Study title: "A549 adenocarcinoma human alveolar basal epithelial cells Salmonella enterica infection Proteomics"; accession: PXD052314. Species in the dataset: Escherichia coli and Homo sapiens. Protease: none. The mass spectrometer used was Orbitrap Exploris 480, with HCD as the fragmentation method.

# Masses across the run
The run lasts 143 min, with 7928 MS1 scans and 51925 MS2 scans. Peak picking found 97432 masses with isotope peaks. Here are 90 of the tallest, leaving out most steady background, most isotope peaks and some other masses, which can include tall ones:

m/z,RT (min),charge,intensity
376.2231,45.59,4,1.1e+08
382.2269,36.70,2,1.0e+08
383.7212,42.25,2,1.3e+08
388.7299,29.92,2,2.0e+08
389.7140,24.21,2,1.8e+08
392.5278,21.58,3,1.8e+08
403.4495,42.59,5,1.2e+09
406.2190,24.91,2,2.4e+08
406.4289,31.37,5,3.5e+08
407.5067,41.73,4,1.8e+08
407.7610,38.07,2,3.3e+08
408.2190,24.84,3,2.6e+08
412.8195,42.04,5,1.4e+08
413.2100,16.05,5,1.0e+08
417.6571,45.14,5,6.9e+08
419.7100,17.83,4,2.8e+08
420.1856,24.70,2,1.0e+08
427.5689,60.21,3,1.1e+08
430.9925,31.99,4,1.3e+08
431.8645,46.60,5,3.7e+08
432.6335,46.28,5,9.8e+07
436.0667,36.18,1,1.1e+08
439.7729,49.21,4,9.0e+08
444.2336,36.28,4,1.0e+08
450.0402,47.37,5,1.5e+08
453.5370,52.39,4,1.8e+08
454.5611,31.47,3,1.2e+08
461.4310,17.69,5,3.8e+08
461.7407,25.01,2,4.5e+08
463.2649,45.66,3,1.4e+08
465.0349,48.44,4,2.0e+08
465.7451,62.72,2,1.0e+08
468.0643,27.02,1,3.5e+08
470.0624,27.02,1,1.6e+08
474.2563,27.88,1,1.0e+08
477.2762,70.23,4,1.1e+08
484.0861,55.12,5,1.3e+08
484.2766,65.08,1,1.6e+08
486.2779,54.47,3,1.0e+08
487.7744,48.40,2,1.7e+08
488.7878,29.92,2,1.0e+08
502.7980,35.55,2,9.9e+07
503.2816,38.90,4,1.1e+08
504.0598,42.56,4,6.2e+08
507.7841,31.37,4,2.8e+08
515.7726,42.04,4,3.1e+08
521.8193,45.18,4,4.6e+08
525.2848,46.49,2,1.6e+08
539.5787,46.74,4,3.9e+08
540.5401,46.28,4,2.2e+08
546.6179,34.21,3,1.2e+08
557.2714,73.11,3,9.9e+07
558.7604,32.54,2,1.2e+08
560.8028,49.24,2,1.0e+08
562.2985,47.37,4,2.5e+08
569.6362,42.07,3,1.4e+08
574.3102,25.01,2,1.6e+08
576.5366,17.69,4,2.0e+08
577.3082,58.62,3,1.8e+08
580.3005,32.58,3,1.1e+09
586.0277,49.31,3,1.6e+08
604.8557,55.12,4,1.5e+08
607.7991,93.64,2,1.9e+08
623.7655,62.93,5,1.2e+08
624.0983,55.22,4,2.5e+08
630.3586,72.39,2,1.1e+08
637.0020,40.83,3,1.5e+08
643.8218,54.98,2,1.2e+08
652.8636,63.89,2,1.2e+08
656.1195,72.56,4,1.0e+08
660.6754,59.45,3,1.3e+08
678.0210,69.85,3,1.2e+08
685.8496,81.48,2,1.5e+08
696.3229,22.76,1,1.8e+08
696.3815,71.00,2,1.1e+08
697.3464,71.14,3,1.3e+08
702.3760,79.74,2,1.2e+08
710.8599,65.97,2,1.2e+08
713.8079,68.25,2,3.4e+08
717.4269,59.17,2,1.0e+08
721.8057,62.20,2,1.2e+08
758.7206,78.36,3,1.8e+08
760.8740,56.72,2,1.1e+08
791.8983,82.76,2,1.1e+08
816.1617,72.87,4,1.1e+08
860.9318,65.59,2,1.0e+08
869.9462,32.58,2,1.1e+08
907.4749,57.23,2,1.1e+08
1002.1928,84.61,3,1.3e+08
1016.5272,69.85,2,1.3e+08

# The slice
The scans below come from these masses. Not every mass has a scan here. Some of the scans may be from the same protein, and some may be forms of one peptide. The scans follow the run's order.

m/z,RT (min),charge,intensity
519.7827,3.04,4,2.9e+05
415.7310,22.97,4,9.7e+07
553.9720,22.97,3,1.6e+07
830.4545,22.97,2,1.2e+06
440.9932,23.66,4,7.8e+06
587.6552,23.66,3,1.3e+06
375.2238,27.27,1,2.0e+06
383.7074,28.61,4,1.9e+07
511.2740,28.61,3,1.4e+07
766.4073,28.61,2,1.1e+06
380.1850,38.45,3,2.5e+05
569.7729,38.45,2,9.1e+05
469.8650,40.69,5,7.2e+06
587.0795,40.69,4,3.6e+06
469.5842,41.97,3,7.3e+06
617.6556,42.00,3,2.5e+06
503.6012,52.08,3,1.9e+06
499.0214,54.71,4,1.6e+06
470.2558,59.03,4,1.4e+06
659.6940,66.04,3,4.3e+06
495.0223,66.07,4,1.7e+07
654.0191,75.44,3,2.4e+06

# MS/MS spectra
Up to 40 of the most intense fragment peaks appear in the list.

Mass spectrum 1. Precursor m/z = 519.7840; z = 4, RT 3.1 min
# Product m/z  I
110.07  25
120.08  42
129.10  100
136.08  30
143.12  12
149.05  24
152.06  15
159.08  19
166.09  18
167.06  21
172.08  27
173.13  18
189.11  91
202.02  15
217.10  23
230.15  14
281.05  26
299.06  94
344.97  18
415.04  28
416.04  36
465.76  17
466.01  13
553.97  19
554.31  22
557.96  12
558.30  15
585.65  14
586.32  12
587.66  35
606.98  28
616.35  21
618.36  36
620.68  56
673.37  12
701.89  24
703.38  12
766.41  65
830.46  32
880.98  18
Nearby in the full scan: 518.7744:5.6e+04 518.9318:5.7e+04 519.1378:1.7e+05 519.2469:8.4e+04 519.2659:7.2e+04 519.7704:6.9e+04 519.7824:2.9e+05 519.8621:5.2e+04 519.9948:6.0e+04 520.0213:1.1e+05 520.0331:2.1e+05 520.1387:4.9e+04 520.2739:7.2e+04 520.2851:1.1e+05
Fragment matches:
y5 618.36
y12^2+ 701.89
y13^2+ +E 766.41
y14^2+ +K 830.46
y14^3+ 553.97
y15^2+ +T 880.98
y15^3+ 587.66
y16^3+ +V 620.68
y16^4+ 465.76
b2 +CI 217.10
a2 189.11
y16^4+ isotope 466.01
y14^3+ isotope 554.31
Peptide call: CIVTKEGIREETVSLRKD
Confidence in the match: 90%

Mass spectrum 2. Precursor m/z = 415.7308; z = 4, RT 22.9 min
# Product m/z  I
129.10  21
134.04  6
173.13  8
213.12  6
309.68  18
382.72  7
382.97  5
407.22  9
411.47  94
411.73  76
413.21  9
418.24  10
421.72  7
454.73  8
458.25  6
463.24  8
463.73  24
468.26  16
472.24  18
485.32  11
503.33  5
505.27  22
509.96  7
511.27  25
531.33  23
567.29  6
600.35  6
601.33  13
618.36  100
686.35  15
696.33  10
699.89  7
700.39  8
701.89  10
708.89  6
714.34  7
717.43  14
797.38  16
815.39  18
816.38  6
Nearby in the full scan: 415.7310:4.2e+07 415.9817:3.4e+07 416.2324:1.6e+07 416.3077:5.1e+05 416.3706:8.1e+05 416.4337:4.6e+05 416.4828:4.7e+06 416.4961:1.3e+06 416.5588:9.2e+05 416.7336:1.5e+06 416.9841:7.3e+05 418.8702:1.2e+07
Fragment matches:
y1 +D 134.04
y3 +RK 418.24
y4 +L 531.33
y5 +S 618.36
y5^2+ 309.68
y6 +V 717.43
y12^2+ 701.89
y12^3+ 468.26
y13^3+ +E 511.27
b7^2+ 421.72
b8^2+ +T 472.24
b12^2+ 699.89
y5-H2O 600.35
y5-NH3 601.33
b7-NH3^2+ 413.21
b8-H2O^2+ 463.24
b8-NH3^2+ 463.73
p-NH3^4+ 411.47
internal SLRK 485.32
p-NH3^4+ isotope 411.73
b12^2+ isotope 700.39
Peptide call: KEGIREETVSLRKD
Confidence in the match: 99%

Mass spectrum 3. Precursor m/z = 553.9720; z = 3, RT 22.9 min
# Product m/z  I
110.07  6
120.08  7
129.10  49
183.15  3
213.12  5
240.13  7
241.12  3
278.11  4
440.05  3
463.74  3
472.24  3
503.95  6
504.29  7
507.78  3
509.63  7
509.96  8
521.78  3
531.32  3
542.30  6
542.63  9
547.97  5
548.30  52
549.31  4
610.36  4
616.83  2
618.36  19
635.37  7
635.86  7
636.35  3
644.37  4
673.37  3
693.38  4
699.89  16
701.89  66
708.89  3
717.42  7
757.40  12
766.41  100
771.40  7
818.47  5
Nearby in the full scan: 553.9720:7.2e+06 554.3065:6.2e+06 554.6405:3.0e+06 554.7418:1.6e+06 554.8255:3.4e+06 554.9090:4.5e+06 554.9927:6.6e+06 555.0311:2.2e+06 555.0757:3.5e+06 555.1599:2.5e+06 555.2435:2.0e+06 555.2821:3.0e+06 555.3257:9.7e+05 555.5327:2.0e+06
The same neutral mass as scan 2, at another charge and at about the same time. Shared peaks include that scan's b8^2+, b12^2+, y4, y5, y6 and y12^2+.
Fragment matches:
y4 531.32
y5 +S 618.36
y6 +V 717.42
y7 +T 818.47
y10^2+ +REE 616.83
y11^2+ +I 673.37
y12^2+ +G 701.89
y13^2+ +E 766.41
b8^2+ 472.24
b9^2+ +V 521.78
b12^2+ +SLR 699.89
y12-NH3^2+ 693.38
y13-H2O^2+ 757.40
b2-H2O 240.13
b2-NH3 241.12
b8-NH3^2+ 463.74
p-H2O^3+ 547.97
p-NH3^3+ 548.30
Peptide call: KEGIREETVSLRKD
Confidence in the match: 99%

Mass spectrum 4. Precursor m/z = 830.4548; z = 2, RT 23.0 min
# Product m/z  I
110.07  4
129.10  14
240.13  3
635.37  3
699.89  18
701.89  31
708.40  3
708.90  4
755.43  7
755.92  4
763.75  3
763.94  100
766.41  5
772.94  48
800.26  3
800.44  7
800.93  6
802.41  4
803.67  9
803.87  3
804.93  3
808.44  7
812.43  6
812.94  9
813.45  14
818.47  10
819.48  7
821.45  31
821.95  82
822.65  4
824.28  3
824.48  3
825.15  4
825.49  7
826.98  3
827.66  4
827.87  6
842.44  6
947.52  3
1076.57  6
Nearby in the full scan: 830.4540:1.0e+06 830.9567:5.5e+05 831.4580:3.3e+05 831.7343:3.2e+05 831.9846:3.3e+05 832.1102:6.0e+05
The same neutral mass as scan 3, in a different charge state and at about the same time. Shared peaks include scan 3's b12^2+, y7, y12^2+ and y13^2+.
Fragment matches:
y7 818.47
y8 +E 947.52
y9 +E 1076.57
y12^2+ +GIR 701.89
y13^2+ +E 766.41
b7 842.44
b12^2+ 699.89
b13^2+ +K 763.94
b2-H2O 240.13
b13-NH3^2+ 755.43
p-H2O^2+ 821.45
p-NH3^2+ 821.95
Peptide call: KEGIREETVSLRKD
Confidence in the match: 99%

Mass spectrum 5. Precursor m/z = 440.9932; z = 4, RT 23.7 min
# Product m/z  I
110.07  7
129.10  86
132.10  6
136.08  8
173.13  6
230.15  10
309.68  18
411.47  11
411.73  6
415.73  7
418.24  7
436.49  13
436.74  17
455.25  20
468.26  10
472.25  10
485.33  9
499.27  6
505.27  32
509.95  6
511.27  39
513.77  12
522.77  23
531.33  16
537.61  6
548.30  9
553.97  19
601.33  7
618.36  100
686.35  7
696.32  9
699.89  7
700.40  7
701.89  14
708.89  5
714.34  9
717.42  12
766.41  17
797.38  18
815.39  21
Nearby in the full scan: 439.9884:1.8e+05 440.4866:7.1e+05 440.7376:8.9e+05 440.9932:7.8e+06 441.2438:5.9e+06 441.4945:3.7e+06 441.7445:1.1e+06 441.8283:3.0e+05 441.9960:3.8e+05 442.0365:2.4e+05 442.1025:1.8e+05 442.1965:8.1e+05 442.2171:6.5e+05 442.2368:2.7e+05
Compared with scan 3, this peptide measures about 101.05 Da heavier. The peaks in common include scan 3's y4, y5, y6, y12^2+ and y13^2+. Moved by the same mass, divided by the ion's charge: scan 3's b8^2+ to 522.77 (b9^2+ here).
Fragment matches:
y3 +RKD 418.24
y4 +L 531.33
y5 +S 618.36
y5^2+ 309.68
y6 +V 717.42
y12^2+ 701.89
y12^3+ 468.26
y13^2+ +E 766.41
y13^3+ 511.27
y14^3+ +K 553.97
y14^4+ 415.73
b2 +TK 230.15
b8^2+ 472.25
b9^2+ +T 522.77
y5-NH3 601.33
y6-NH3 700.40
b9-H2O^2+ 513.77
p-H2O^4+ 436.49
p-NH3^4+ 436.74
Peptide call: TKEGIREETVSLRKD
Confidence in the match: 99%

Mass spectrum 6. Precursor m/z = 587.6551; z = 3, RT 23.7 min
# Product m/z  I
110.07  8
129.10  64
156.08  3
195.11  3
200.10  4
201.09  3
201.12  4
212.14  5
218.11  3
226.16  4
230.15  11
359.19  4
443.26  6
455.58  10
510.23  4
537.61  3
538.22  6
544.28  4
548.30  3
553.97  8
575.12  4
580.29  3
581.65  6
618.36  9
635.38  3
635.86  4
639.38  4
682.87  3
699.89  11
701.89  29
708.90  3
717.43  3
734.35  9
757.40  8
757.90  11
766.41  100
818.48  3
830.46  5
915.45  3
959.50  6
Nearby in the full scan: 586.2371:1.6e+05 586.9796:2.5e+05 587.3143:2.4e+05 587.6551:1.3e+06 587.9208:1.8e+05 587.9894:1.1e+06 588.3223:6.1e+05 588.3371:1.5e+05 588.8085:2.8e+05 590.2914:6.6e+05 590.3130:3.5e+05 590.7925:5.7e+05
The same neutral mass as scan 5, at another charge and at about the same time. The peaks in common include that scan's b2, y5, y6, y12^2+, y13^2+ and y14^3+.
Fragment matches:
y5 618.36
y6 +V 717.43
y7 +T 818.48
y12^2+ 701.89
y13^2+ +E 766.41
y14^2+ +K 830.46
y14^3+ 553.97
b2 +TK 230.15
b3 +E 359.19
y13-H2O^2+ 757.40
y13-NH3^2+ 757.90
b2-H2O 212.14
p-H2O^3+ 581.65
internal TV 201.12
Peptide call: TKEGIREETVSLRKD
Confidence in the match: 90%

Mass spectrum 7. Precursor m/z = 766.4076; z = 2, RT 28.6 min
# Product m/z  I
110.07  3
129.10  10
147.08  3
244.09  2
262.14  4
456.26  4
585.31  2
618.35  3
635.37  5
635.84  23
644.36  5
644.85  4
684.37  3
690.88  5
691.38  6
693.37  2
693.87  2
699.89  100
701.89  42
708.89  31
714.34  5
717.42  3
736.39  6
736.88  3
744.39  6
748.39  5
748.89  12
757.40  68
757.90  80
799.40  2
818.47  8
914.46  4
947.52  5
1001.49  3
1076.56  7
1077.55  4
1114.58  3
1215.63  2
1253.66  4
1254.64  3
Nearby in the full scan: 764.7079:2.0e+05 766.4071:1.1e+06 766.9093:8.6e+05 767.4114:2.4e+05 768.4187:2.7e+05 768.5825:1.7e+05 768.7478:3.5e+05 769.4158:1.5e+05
Compared with scan 2, this peptide measures about 128.09 Da lighter. Shared peaks include that scan's y5, y6 and y12^2+. Moved by the same mass, divided by the ion's charge: scan 2's b12^2+ to 635.84 (b11^2+ here).
Fragment matches:
y2 +KD 262.14
y5 +SLR 618.35
y6 +V 717.42
y7 +T 818.47
y8 +E 947.52
y9 +E 1076.56
y12^2+ +GIR 701.89
b4 456.26
b5 +E 585.31
b6 +E 714.34
b8 +TV 914.46
b9 +S 1001.49
b10 +L 1114.58
b11^2+ +R 635.84
b12^2+ +K 699.89
y10-NH3 1215.63
y12-NH3^2+ 693.37
b11-NH3 1253.66
b12-H2O^2+ 690.88
b12-NH3^2+ 691.38
p-H2O^2+ 757.40
p-NH3^2+ 757.90
y12-NH3^2+ isotope 693.87
Peptide call: EGIREETVSLRKD
Confidence in the match: 99%

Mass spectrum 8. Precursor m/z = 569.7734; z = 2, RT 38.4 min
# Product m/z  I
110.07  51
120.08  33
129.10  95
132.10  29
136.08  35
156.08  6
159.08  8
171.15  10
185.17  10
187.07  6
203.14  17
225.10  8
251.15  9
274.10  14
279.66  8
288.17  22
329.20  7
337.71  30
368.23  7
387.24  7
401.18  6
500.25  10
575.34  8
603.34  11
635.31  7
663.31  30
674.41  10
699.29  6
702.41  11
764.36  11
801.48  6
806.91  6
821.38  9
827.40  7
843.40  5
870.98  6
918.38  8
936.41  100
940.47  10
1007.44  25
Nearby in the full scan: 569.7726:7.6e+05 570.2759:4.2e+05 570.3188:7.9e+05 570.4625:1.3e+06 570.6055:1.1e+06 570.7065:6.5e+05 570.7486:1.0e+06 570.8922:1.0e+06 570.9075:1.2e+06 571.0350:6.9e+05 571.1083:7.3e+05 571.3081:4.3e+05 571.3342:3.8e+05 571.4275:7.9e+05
Fragment matches:
y1 +L 132.10
y2 +A 203.14
b3 +ERD 401.18
b4 +V 500.25
b5 +Y 663.31
b6 +T 764.36
b7 +G 821.38
b8 +D 936.41
b9 +A 1007.44
a5 635.31
internal TGD 274.10
immonium Y 136.08
Peptide call: ERDVYTGDAL
Confidence in the match: 99%

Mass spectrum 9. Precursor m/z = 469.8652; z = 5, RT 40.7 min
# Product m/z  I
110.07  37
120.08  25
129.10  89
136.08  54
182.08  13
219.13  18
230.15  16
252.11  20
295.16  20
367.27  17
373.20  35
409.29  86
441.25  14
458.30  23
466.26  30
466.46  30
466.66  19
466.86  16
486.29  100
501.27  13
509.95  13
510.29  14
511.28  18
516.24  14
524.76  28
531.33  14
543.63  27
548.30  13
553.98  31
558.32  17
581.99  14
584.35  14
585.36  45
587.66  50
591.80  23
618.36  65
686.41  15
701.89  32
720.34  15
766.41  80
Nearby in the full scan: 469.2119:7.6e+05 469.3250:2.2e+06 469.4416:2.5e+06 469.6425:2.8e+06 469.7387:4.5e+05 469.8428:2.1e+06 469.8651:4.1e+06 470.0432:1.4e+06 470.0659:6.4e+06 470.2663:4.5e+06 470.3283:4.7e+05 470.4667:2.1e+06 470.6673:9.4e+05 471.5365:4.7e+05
Compared with scan 1, the neutral mass is about 269.18 Da heavier. Shared peaks include scan 1's y5, y12^2+, y13^2+, y14^3+ and y15^3+. Moved by the same mass: that scan's b2 to 486.29 (b4 here).
Fragment matches:
y4 531.33
y5 +S 618.36
y12^2+ 701.89
y13^2+ +E 766.41
y13^3+ 511.28
y14^3+ +K 553.98
y15^3+ +T 587.66
b3 +RIC 373.20
b4 +I 486.29
b5 +V 585.36
b6 +T 686.41
b13^3+ 509.95
b14^3+ +T 543.63
p-H2O^5+ 466.26
p-NH3^5+ 466.46
internal TK 230.15
internal REET 516.24
p-NH3^5+ isotope 466.66
p-NH3^5+ 2nd isotope 466.86
Peptide call: RICIVTKEGIREETVSLRKD
Confidence in the match: 99%

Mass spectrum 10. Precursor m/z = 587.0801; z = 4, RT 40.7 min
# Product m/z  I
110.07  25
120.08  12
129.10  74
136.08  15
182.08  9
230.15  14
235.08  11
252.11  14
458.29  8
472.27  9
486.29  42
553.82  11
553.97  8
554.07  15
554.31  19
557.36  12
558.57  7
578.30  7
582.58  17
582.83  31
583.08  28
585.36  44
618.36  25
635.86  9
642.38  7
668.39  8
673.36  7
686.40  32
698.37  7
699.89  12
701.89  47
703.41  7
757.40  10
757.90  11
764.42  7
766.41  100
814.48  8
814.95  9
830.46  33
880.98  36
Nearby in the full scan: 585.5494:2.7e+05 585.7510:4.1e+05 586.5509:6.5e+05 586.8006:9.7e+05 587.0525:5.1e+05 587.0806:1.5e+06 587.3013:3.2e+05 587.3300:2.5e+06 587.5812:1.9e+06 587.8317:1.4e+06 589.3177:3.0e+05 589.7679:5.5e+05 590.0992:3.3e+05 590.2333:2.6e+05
Same neutral mass as scan 9, in a different charge state and at about the same time. Recurring here: scan 9's b4, b5, b6, y5, y12^2+, y13^2+ and y14^3+.
Fragment matches:
y5 618.36
y12^2+ 701.89
y13^2+ +E 766.41
y14^2+ +K 830.46
y14^3+ 553.97
y15^2+ +T 880.98
b4 486.29
b5 +V 585.36
b6 +T 686.40
b8^2+ +KE 472.27
b13^2+ 764.42
b14^2+ +T 814.95
y13-H2O^2+ 757.40
y13-NH3^2+ 757.90
b6-H2O 668.39
a4 458.29
a5 557.36
p-H2O^4+ 582.58
p-NH3^4+ 582.83
internal TK 230.15
p-NH3^4+ isotope 583.08
Peptide call: RICIVTKEGIREETVSLRKD
Confidence in the match: 99%

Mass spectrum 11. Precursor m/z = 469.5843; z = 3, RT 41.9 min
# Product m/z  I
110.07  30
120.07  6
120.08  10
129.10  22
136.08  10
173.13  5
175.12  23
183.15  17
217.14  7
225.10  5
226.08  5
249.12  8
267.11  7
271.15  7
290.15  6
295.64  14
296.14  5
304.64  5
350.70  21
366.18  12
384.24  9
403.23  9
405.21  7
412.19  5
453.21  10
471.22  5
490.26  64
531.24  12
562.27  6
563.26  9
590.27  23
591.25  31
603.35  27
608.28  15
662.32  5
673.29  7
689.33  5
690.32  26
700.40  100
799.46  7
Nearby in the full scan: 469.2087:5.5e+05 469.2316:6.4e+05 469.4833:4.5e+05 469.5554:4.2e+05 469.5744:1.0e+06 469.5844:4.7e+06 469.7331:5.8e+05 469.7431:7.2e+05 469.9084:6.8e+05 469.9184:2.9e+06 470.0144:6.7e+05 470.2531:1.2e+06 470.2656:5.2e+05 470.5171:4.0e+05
Fragment matches:
y1 +R 175.12
y2 +D 290.15
y3 +L 403.23
y4 +S 490.26
y5 +L 603.35
y6 +P 700.40
y6^2+ 350.70
y7 +V 799.46
b4 471.22
b5 +H 608.28
b5^2+ 304.64
b2-H2O 225.10
b2-NH3 226.08
b4-H2O 453.21
b5-H2O 590.27
b5-NH3 591.25
b5-H2O^2+ 295.64
b6-NH3 690.32
internal EH 267.11
internal VEH 366.18
immonium H 110.07
Peptide call: QNVEHVPLSLDR
Confidence in the match: 99%

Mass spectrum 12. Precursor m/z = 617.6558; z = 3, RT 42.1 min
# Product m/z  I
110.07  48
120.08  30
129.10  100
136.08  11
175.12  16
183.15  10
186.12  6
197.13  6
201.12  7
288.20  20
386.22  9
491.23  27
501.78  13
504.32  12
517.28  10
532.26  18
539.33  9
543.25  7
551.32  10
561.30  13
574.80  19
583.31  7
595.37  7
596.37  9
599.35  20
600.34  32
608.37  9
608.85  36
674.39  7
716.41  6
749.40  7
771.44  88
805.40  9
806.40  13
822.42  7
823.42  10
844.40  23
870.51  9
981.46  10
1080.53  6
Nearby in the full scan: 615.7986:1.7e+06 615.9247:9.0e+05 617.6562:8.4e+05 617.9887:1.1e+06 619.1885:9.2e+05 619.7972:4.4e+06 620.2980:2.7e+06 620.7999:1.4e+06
Fragment matches:
y5 561.30
y6 +L 674.39
y7 +P 771.44
y7^2+ 386.22
y8 +V 870.51
b7 844.40
b8 +H 981.46
b8^2+ 491.23
b9 +V 1080.53
immonium H 110.07
Peptide call: KNMQNVEHVPLSLDRA
Confidence in the match: 90%

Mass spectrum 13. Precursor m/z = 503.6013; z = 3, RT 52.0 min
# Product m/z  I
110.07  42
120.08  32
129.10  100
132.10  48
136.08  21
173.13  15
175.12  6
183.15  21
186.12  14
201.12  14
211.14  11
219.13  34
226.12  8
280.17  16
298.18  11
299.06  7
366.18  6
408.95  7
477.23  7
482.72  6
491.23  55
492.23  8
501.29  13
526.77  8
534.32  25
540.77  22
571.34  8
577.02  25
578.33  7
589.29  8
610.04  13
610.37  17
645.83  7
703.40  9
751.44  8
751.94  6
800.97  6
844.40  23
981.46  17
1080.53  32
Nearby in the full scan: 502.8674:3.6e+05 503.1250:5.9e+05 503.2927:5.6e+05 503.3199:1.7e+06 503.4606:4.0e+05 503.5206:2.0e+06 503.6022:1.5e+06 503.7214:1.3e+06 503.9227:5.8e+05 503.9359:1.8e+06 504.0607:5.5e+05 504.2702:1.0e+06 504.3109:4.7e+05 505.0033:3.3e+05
Compared with scan 12, this peptide measures about 342.16 Da lighter. Shared peaks include scan 12's b7, b8, b8^2+ and b9. Shifted by that mass: scan 12's y5 to 219.13 (y2 here).
Fragment matches:
y1 +L 132.10
y2 +S 219.13
b7 844.40
b8 +H 981.46
b8^2+ 491.23
b9 +V 1080.53
b9^2+ 540.77
b10^2+ +P 589.29
b11^2+ +L 645.83
y2-H2O 201.12
b2-NH3 226.12
b8-NH3^2+ 482.72
internal PL-CO 183.15
internal PL 211.14
internal PLS-H2O 280.17
internal PLS 298.18
internal VEH 366.18
immonium H 110.07
Peptide call: KNMQNVEHVPLSL
Confidence in the match: 99%

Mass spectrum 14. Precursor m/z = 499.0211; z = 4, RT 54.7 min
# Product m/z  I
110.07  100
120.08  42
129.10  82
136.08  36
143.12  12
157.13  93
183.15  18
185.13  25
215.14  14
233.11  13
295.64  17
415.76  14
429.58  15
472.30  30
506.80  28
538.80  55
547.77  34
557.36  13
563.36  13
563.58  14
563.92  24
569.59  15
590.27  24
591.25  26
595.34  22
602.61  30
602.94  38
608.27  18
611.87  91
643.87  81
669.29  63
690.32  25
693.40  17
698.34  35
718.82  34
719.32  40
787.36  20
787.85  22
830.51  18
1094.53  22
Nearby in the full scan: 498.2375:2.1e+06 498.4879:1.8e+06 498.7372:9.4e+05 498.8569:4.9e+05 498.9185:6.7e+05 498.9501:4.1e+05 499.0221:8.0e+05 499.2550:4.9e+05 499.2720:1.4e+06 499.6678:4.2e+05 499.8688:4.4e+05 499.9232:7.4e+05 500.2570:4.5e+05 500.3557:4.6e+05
Fragment matches:
y9^2+ 538.80
y10^2+ +L 595.34
y11^2+ +P 643.87
y11^3+ 429.58
y12^2+ +V 693.40
b5 608.27
y9-CH4SO^2+ 506.80
y11-CH4SO^2+ 611.87
b5-H2O 590.27
b5-NH3 591.25
b5-H2O^2+ 295.64
b6-NH3 690.32
immonium H 110.07
Peptide call: QNVEHVPLSLDRAM[Oxidation]RLV
Confidence in the match: 90%

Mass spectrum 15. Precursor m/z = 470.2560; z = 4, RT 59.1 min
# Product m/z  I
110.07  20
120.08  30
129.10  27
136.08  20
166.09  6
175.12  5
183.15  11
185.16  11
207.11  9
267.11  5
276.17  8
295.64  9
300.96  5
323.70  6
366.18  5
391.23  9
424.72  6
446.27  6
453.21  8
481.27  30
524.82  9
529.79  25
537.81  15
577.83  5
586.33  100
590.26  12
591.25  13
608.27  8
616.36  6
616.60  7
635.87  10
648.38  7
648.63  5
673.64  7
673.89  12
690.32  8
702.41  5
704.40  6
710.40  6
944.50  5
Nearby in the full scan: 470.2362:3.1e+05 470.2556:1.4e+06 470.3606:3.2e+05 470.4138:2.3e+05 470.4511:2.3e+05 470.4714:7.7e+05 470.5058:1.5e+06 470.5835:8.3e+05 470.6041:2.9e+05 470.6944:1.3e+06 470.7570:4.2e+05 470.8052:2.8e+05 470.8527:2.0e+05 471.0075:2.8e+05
Compared with scan 14, the neutral mass is about 115.06 Da lighter. Moved by the same mass, divided by the ion's charge: scan 14's y9^2+ to 481.27 (y8^2+ here), y10^2+ to 537.81 (y9^2+ here), y11^2+ to 586.33 (y10^2+ here), y11^3+ to 391.23 (y10^3+ here), y12^2+ to 635.87 (y11^2+ here).
Fragment matches:
y5^2+ 323.70
y8^2+ +SLD 481.27
y9^2+ +L 537.81
y10^2+ +P 586.33
y10^3+ 391.23
y11^2+ +V 635.87
y12^2+ +H 704.40
y8-NH3 944.50
y10-NH3^2+ 577.83
b4-H2O 453.21
b5-H2O 590.26
b5-NH3 591.25
b5-H2O^2+ 295.64
b6-NH3 690.32
internal EH 267.11
internal VEH 366.18
immonium H 110.07
Peptide call: QNVEHVPLSLDRAMRL
Confidence in the match: 90%

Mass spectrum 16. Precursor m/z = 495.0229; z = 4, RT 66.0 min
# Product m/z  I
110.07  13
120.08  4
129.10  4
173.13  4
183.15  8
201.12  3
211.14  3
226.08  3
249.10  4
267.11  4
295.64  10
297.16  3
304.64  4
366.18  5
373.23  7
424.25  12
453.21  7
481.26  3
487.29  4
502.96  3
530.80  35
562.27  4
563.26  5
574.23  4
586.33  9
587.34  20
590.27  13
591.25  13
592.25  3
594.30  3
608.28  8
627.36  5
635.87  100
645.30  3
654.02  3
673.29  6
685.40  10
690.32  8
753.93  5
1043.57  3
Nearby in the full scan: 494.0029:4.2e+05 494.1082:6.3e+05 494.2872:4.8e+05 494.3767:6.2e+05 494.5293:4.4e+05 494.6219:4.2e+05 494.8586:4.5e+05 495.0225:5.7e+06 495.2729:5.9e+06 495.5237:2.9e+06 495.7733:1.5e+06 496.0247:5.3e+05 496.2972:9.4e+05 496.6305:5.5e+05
Compared with scan 14, the neutral mass is about 15.99 Da lighter. Recurring here: scan 14's b5. Moved by the same mass, divided by the ion's charge: scan 14's y9^2+ to 530.80, y10^2+ to 587.34, y11^2+ to 635.87, y11^3+ to 424.25, y12^2+ to 685.40.
Fragment matches:
y6^2+ 373.23
y8^2+ +LD 487.29
y9^2+ +S 530.80
y10^2+ +L 587.34
y11^2+ +P 635.87
y11^3+ 424.25
y12^2+ +V 685.40
y13^2+ +H 753.93
y13^3+ 502.96
b5 608.28
b5^2+ 304.64
y9-NH3 1043.57
y11-NH3^2+ 627.36
b2-NH3 226.08
b4-H2O 453.21
b5-H2O 590.27
b5-NH3 591.25
b5-H2O^2+ 295.64
b6-NH3 690.32
internal LS-CO 173.13
internal PL-CO 183.15
internal LS 201.12
internal PL 211.14
internal EH-H2O 249.10
internal EH 267.11
internal VEH 366.18
immonium H 110.07
Peptide call: QNVEHVPLSLDRAMRLV
Confidence in the match: 90%

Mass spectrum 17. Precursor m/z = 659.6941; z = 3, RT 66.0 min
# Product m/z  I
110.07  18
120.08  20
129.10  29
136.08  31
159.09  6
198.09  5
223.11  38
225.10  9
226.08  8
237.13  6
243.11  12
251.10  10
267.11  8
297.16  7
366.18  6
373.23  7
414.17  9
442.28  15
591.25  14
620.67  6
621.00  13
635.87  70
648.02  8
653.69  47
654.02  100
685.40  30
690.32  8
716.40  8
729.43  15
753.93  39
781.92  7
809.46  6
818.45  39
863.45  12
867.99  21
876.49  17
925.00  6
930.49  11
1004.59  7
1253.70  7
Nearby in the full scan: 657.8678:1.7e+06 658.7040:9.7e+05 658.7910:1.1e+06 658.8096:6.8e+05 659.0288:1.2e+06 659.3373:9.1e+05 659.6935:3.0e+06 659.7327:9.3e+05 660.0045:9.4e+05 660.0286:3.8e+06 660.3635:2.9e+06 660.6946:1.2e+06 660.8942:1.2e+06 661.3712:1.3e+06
Same neutral mass as scan 16, in a different charge state and at about the same time. Shared peaks include that scan's y6^2+, y11^2+, y12^2+ and y13^2+.
Fragment matches:
y6^2+ 373.23
y11^2+ 635.87
y12^2+ +V 685.40
y13^2+ +H 753.93
y14^2+ +E 818.45
y15^2+ +V 867.99
y16^2+ +N 925.00
b2 +QN 243.11
b16^2+ 930.49
y11-NH3 1253.70
y14-H2O^2+ 809.46
b2-H2O 225.10
b2-NH3 226.08
b5-NH3 591.25
b6-NH3 690.32
p-H2O^3+ 653.69
p-NH3^3+ 654.02
internal HV 237.13
internal VEH 366.18
immonium H 110.07
Peptide call: QNVEHVPLSLDRAMRLV
Confidence in the match: 99%

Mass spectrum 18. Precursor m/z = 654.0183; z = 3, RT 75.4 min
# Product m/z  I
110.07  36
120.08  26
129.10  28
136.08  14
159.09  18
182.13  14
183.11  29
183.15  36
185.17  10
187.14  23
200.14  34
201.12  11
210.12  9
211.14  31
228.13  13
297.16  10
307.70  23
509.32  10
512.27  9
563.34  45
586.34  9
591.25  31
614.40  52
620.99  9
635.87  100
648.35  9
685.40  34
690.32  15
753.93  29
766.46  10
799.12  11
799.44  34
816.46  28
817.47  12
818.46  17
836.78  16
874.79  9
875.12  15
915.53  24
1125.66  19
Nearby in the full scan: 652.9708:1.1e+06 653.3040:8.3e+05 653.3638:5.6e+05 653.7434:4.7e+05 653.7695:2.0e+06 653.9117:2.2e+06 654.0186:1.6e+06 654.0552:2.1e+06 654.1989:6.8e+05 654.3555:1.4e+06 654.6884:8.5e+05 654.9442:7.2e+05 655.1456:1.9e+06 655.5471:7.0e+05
Relative to scan 17, the neutral mass is about 17.03 Da lighter. Recurring here: scan 17's y11^2+, y12^2+ and y13^2+.
Fragment matches:
y11^2+ 635.87
y12^2+ +V 685.40
y13^2+ +H 753.93
b5 591.25
b6 +V 690.32
a3 297.16
p-NH3^3+ 648.35
immonium H 110.07
Peptide call: [Gln->pyro-Glu]-QNVEHVPLSLDRAMRLV
Confidence in the match: 90%

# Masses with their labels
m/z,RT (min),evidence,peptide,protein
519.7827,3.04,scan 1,CIVTKEGIREETVSLRKD,PSMB1
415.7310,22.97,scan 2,KEGIREETVSLRKD,PSMB1
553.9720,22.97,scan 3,KEGIREETVSLRKD,PSMB1
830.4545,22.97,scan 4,KEGIREETVSLRKD,PSMB1
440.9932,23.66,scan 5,TKEGIREETVSLRKD,PSMB1
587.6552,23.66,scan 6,TKEGIREETVSLRKD,PSMB1
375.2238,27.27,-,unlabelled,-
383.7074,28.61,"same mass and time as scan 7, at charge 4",EGIREETVSLRKD,PSMB1
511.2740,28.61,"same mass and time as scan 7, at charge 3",EGIREETVSLRKD,PSMB1
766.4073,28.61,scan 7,EGIREETVSLRKD,PSMB1
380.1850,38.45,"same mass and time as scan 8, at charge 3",ERDVYTGDAL,PSMB1
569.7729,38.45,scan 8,ERDVYTGDAL,PSMB1
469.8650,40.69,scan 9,RICIVTKEGIREETVSLRKD,PSMB1
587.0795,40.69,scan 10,RICIVTKEGIREETVSLRKD,PSMB1
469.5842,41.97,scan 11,QNVEHVPLSLDR,PSMB1
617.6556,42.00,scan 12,KNMQNVEHVPLSLDRA,PSMB1
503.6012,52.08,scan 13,KNMQNVEHVPLSL,PSMB1
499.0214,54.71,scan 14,QNVEHVPLSLDRAM[Oxidation]RLV,PSMB1
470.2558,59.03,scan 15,QNVEHVPLSLDRAMRL,PSMB1
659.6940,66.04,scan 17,QNVEHVPLSLDRAMRLV,PSMB1
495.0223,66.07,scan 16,QNVEHVPLSLDRAMRLV,PSMB1
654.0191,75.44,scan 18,[Gln->pyro-Glu]-QNVEHVPLSLDRAMRLV,PSMB1

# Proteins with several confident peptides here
- Scans 1, 2, 3, 4, 5, 6, 7, 8, 9, 10, 11, 12, 13, 14, 15, 16, 17 and 18: 11 peptides of Proteasome subunit beta type-1 (PSMB1, P20618). These scans cover residues 184-203 and 212-241 of its 241 residues.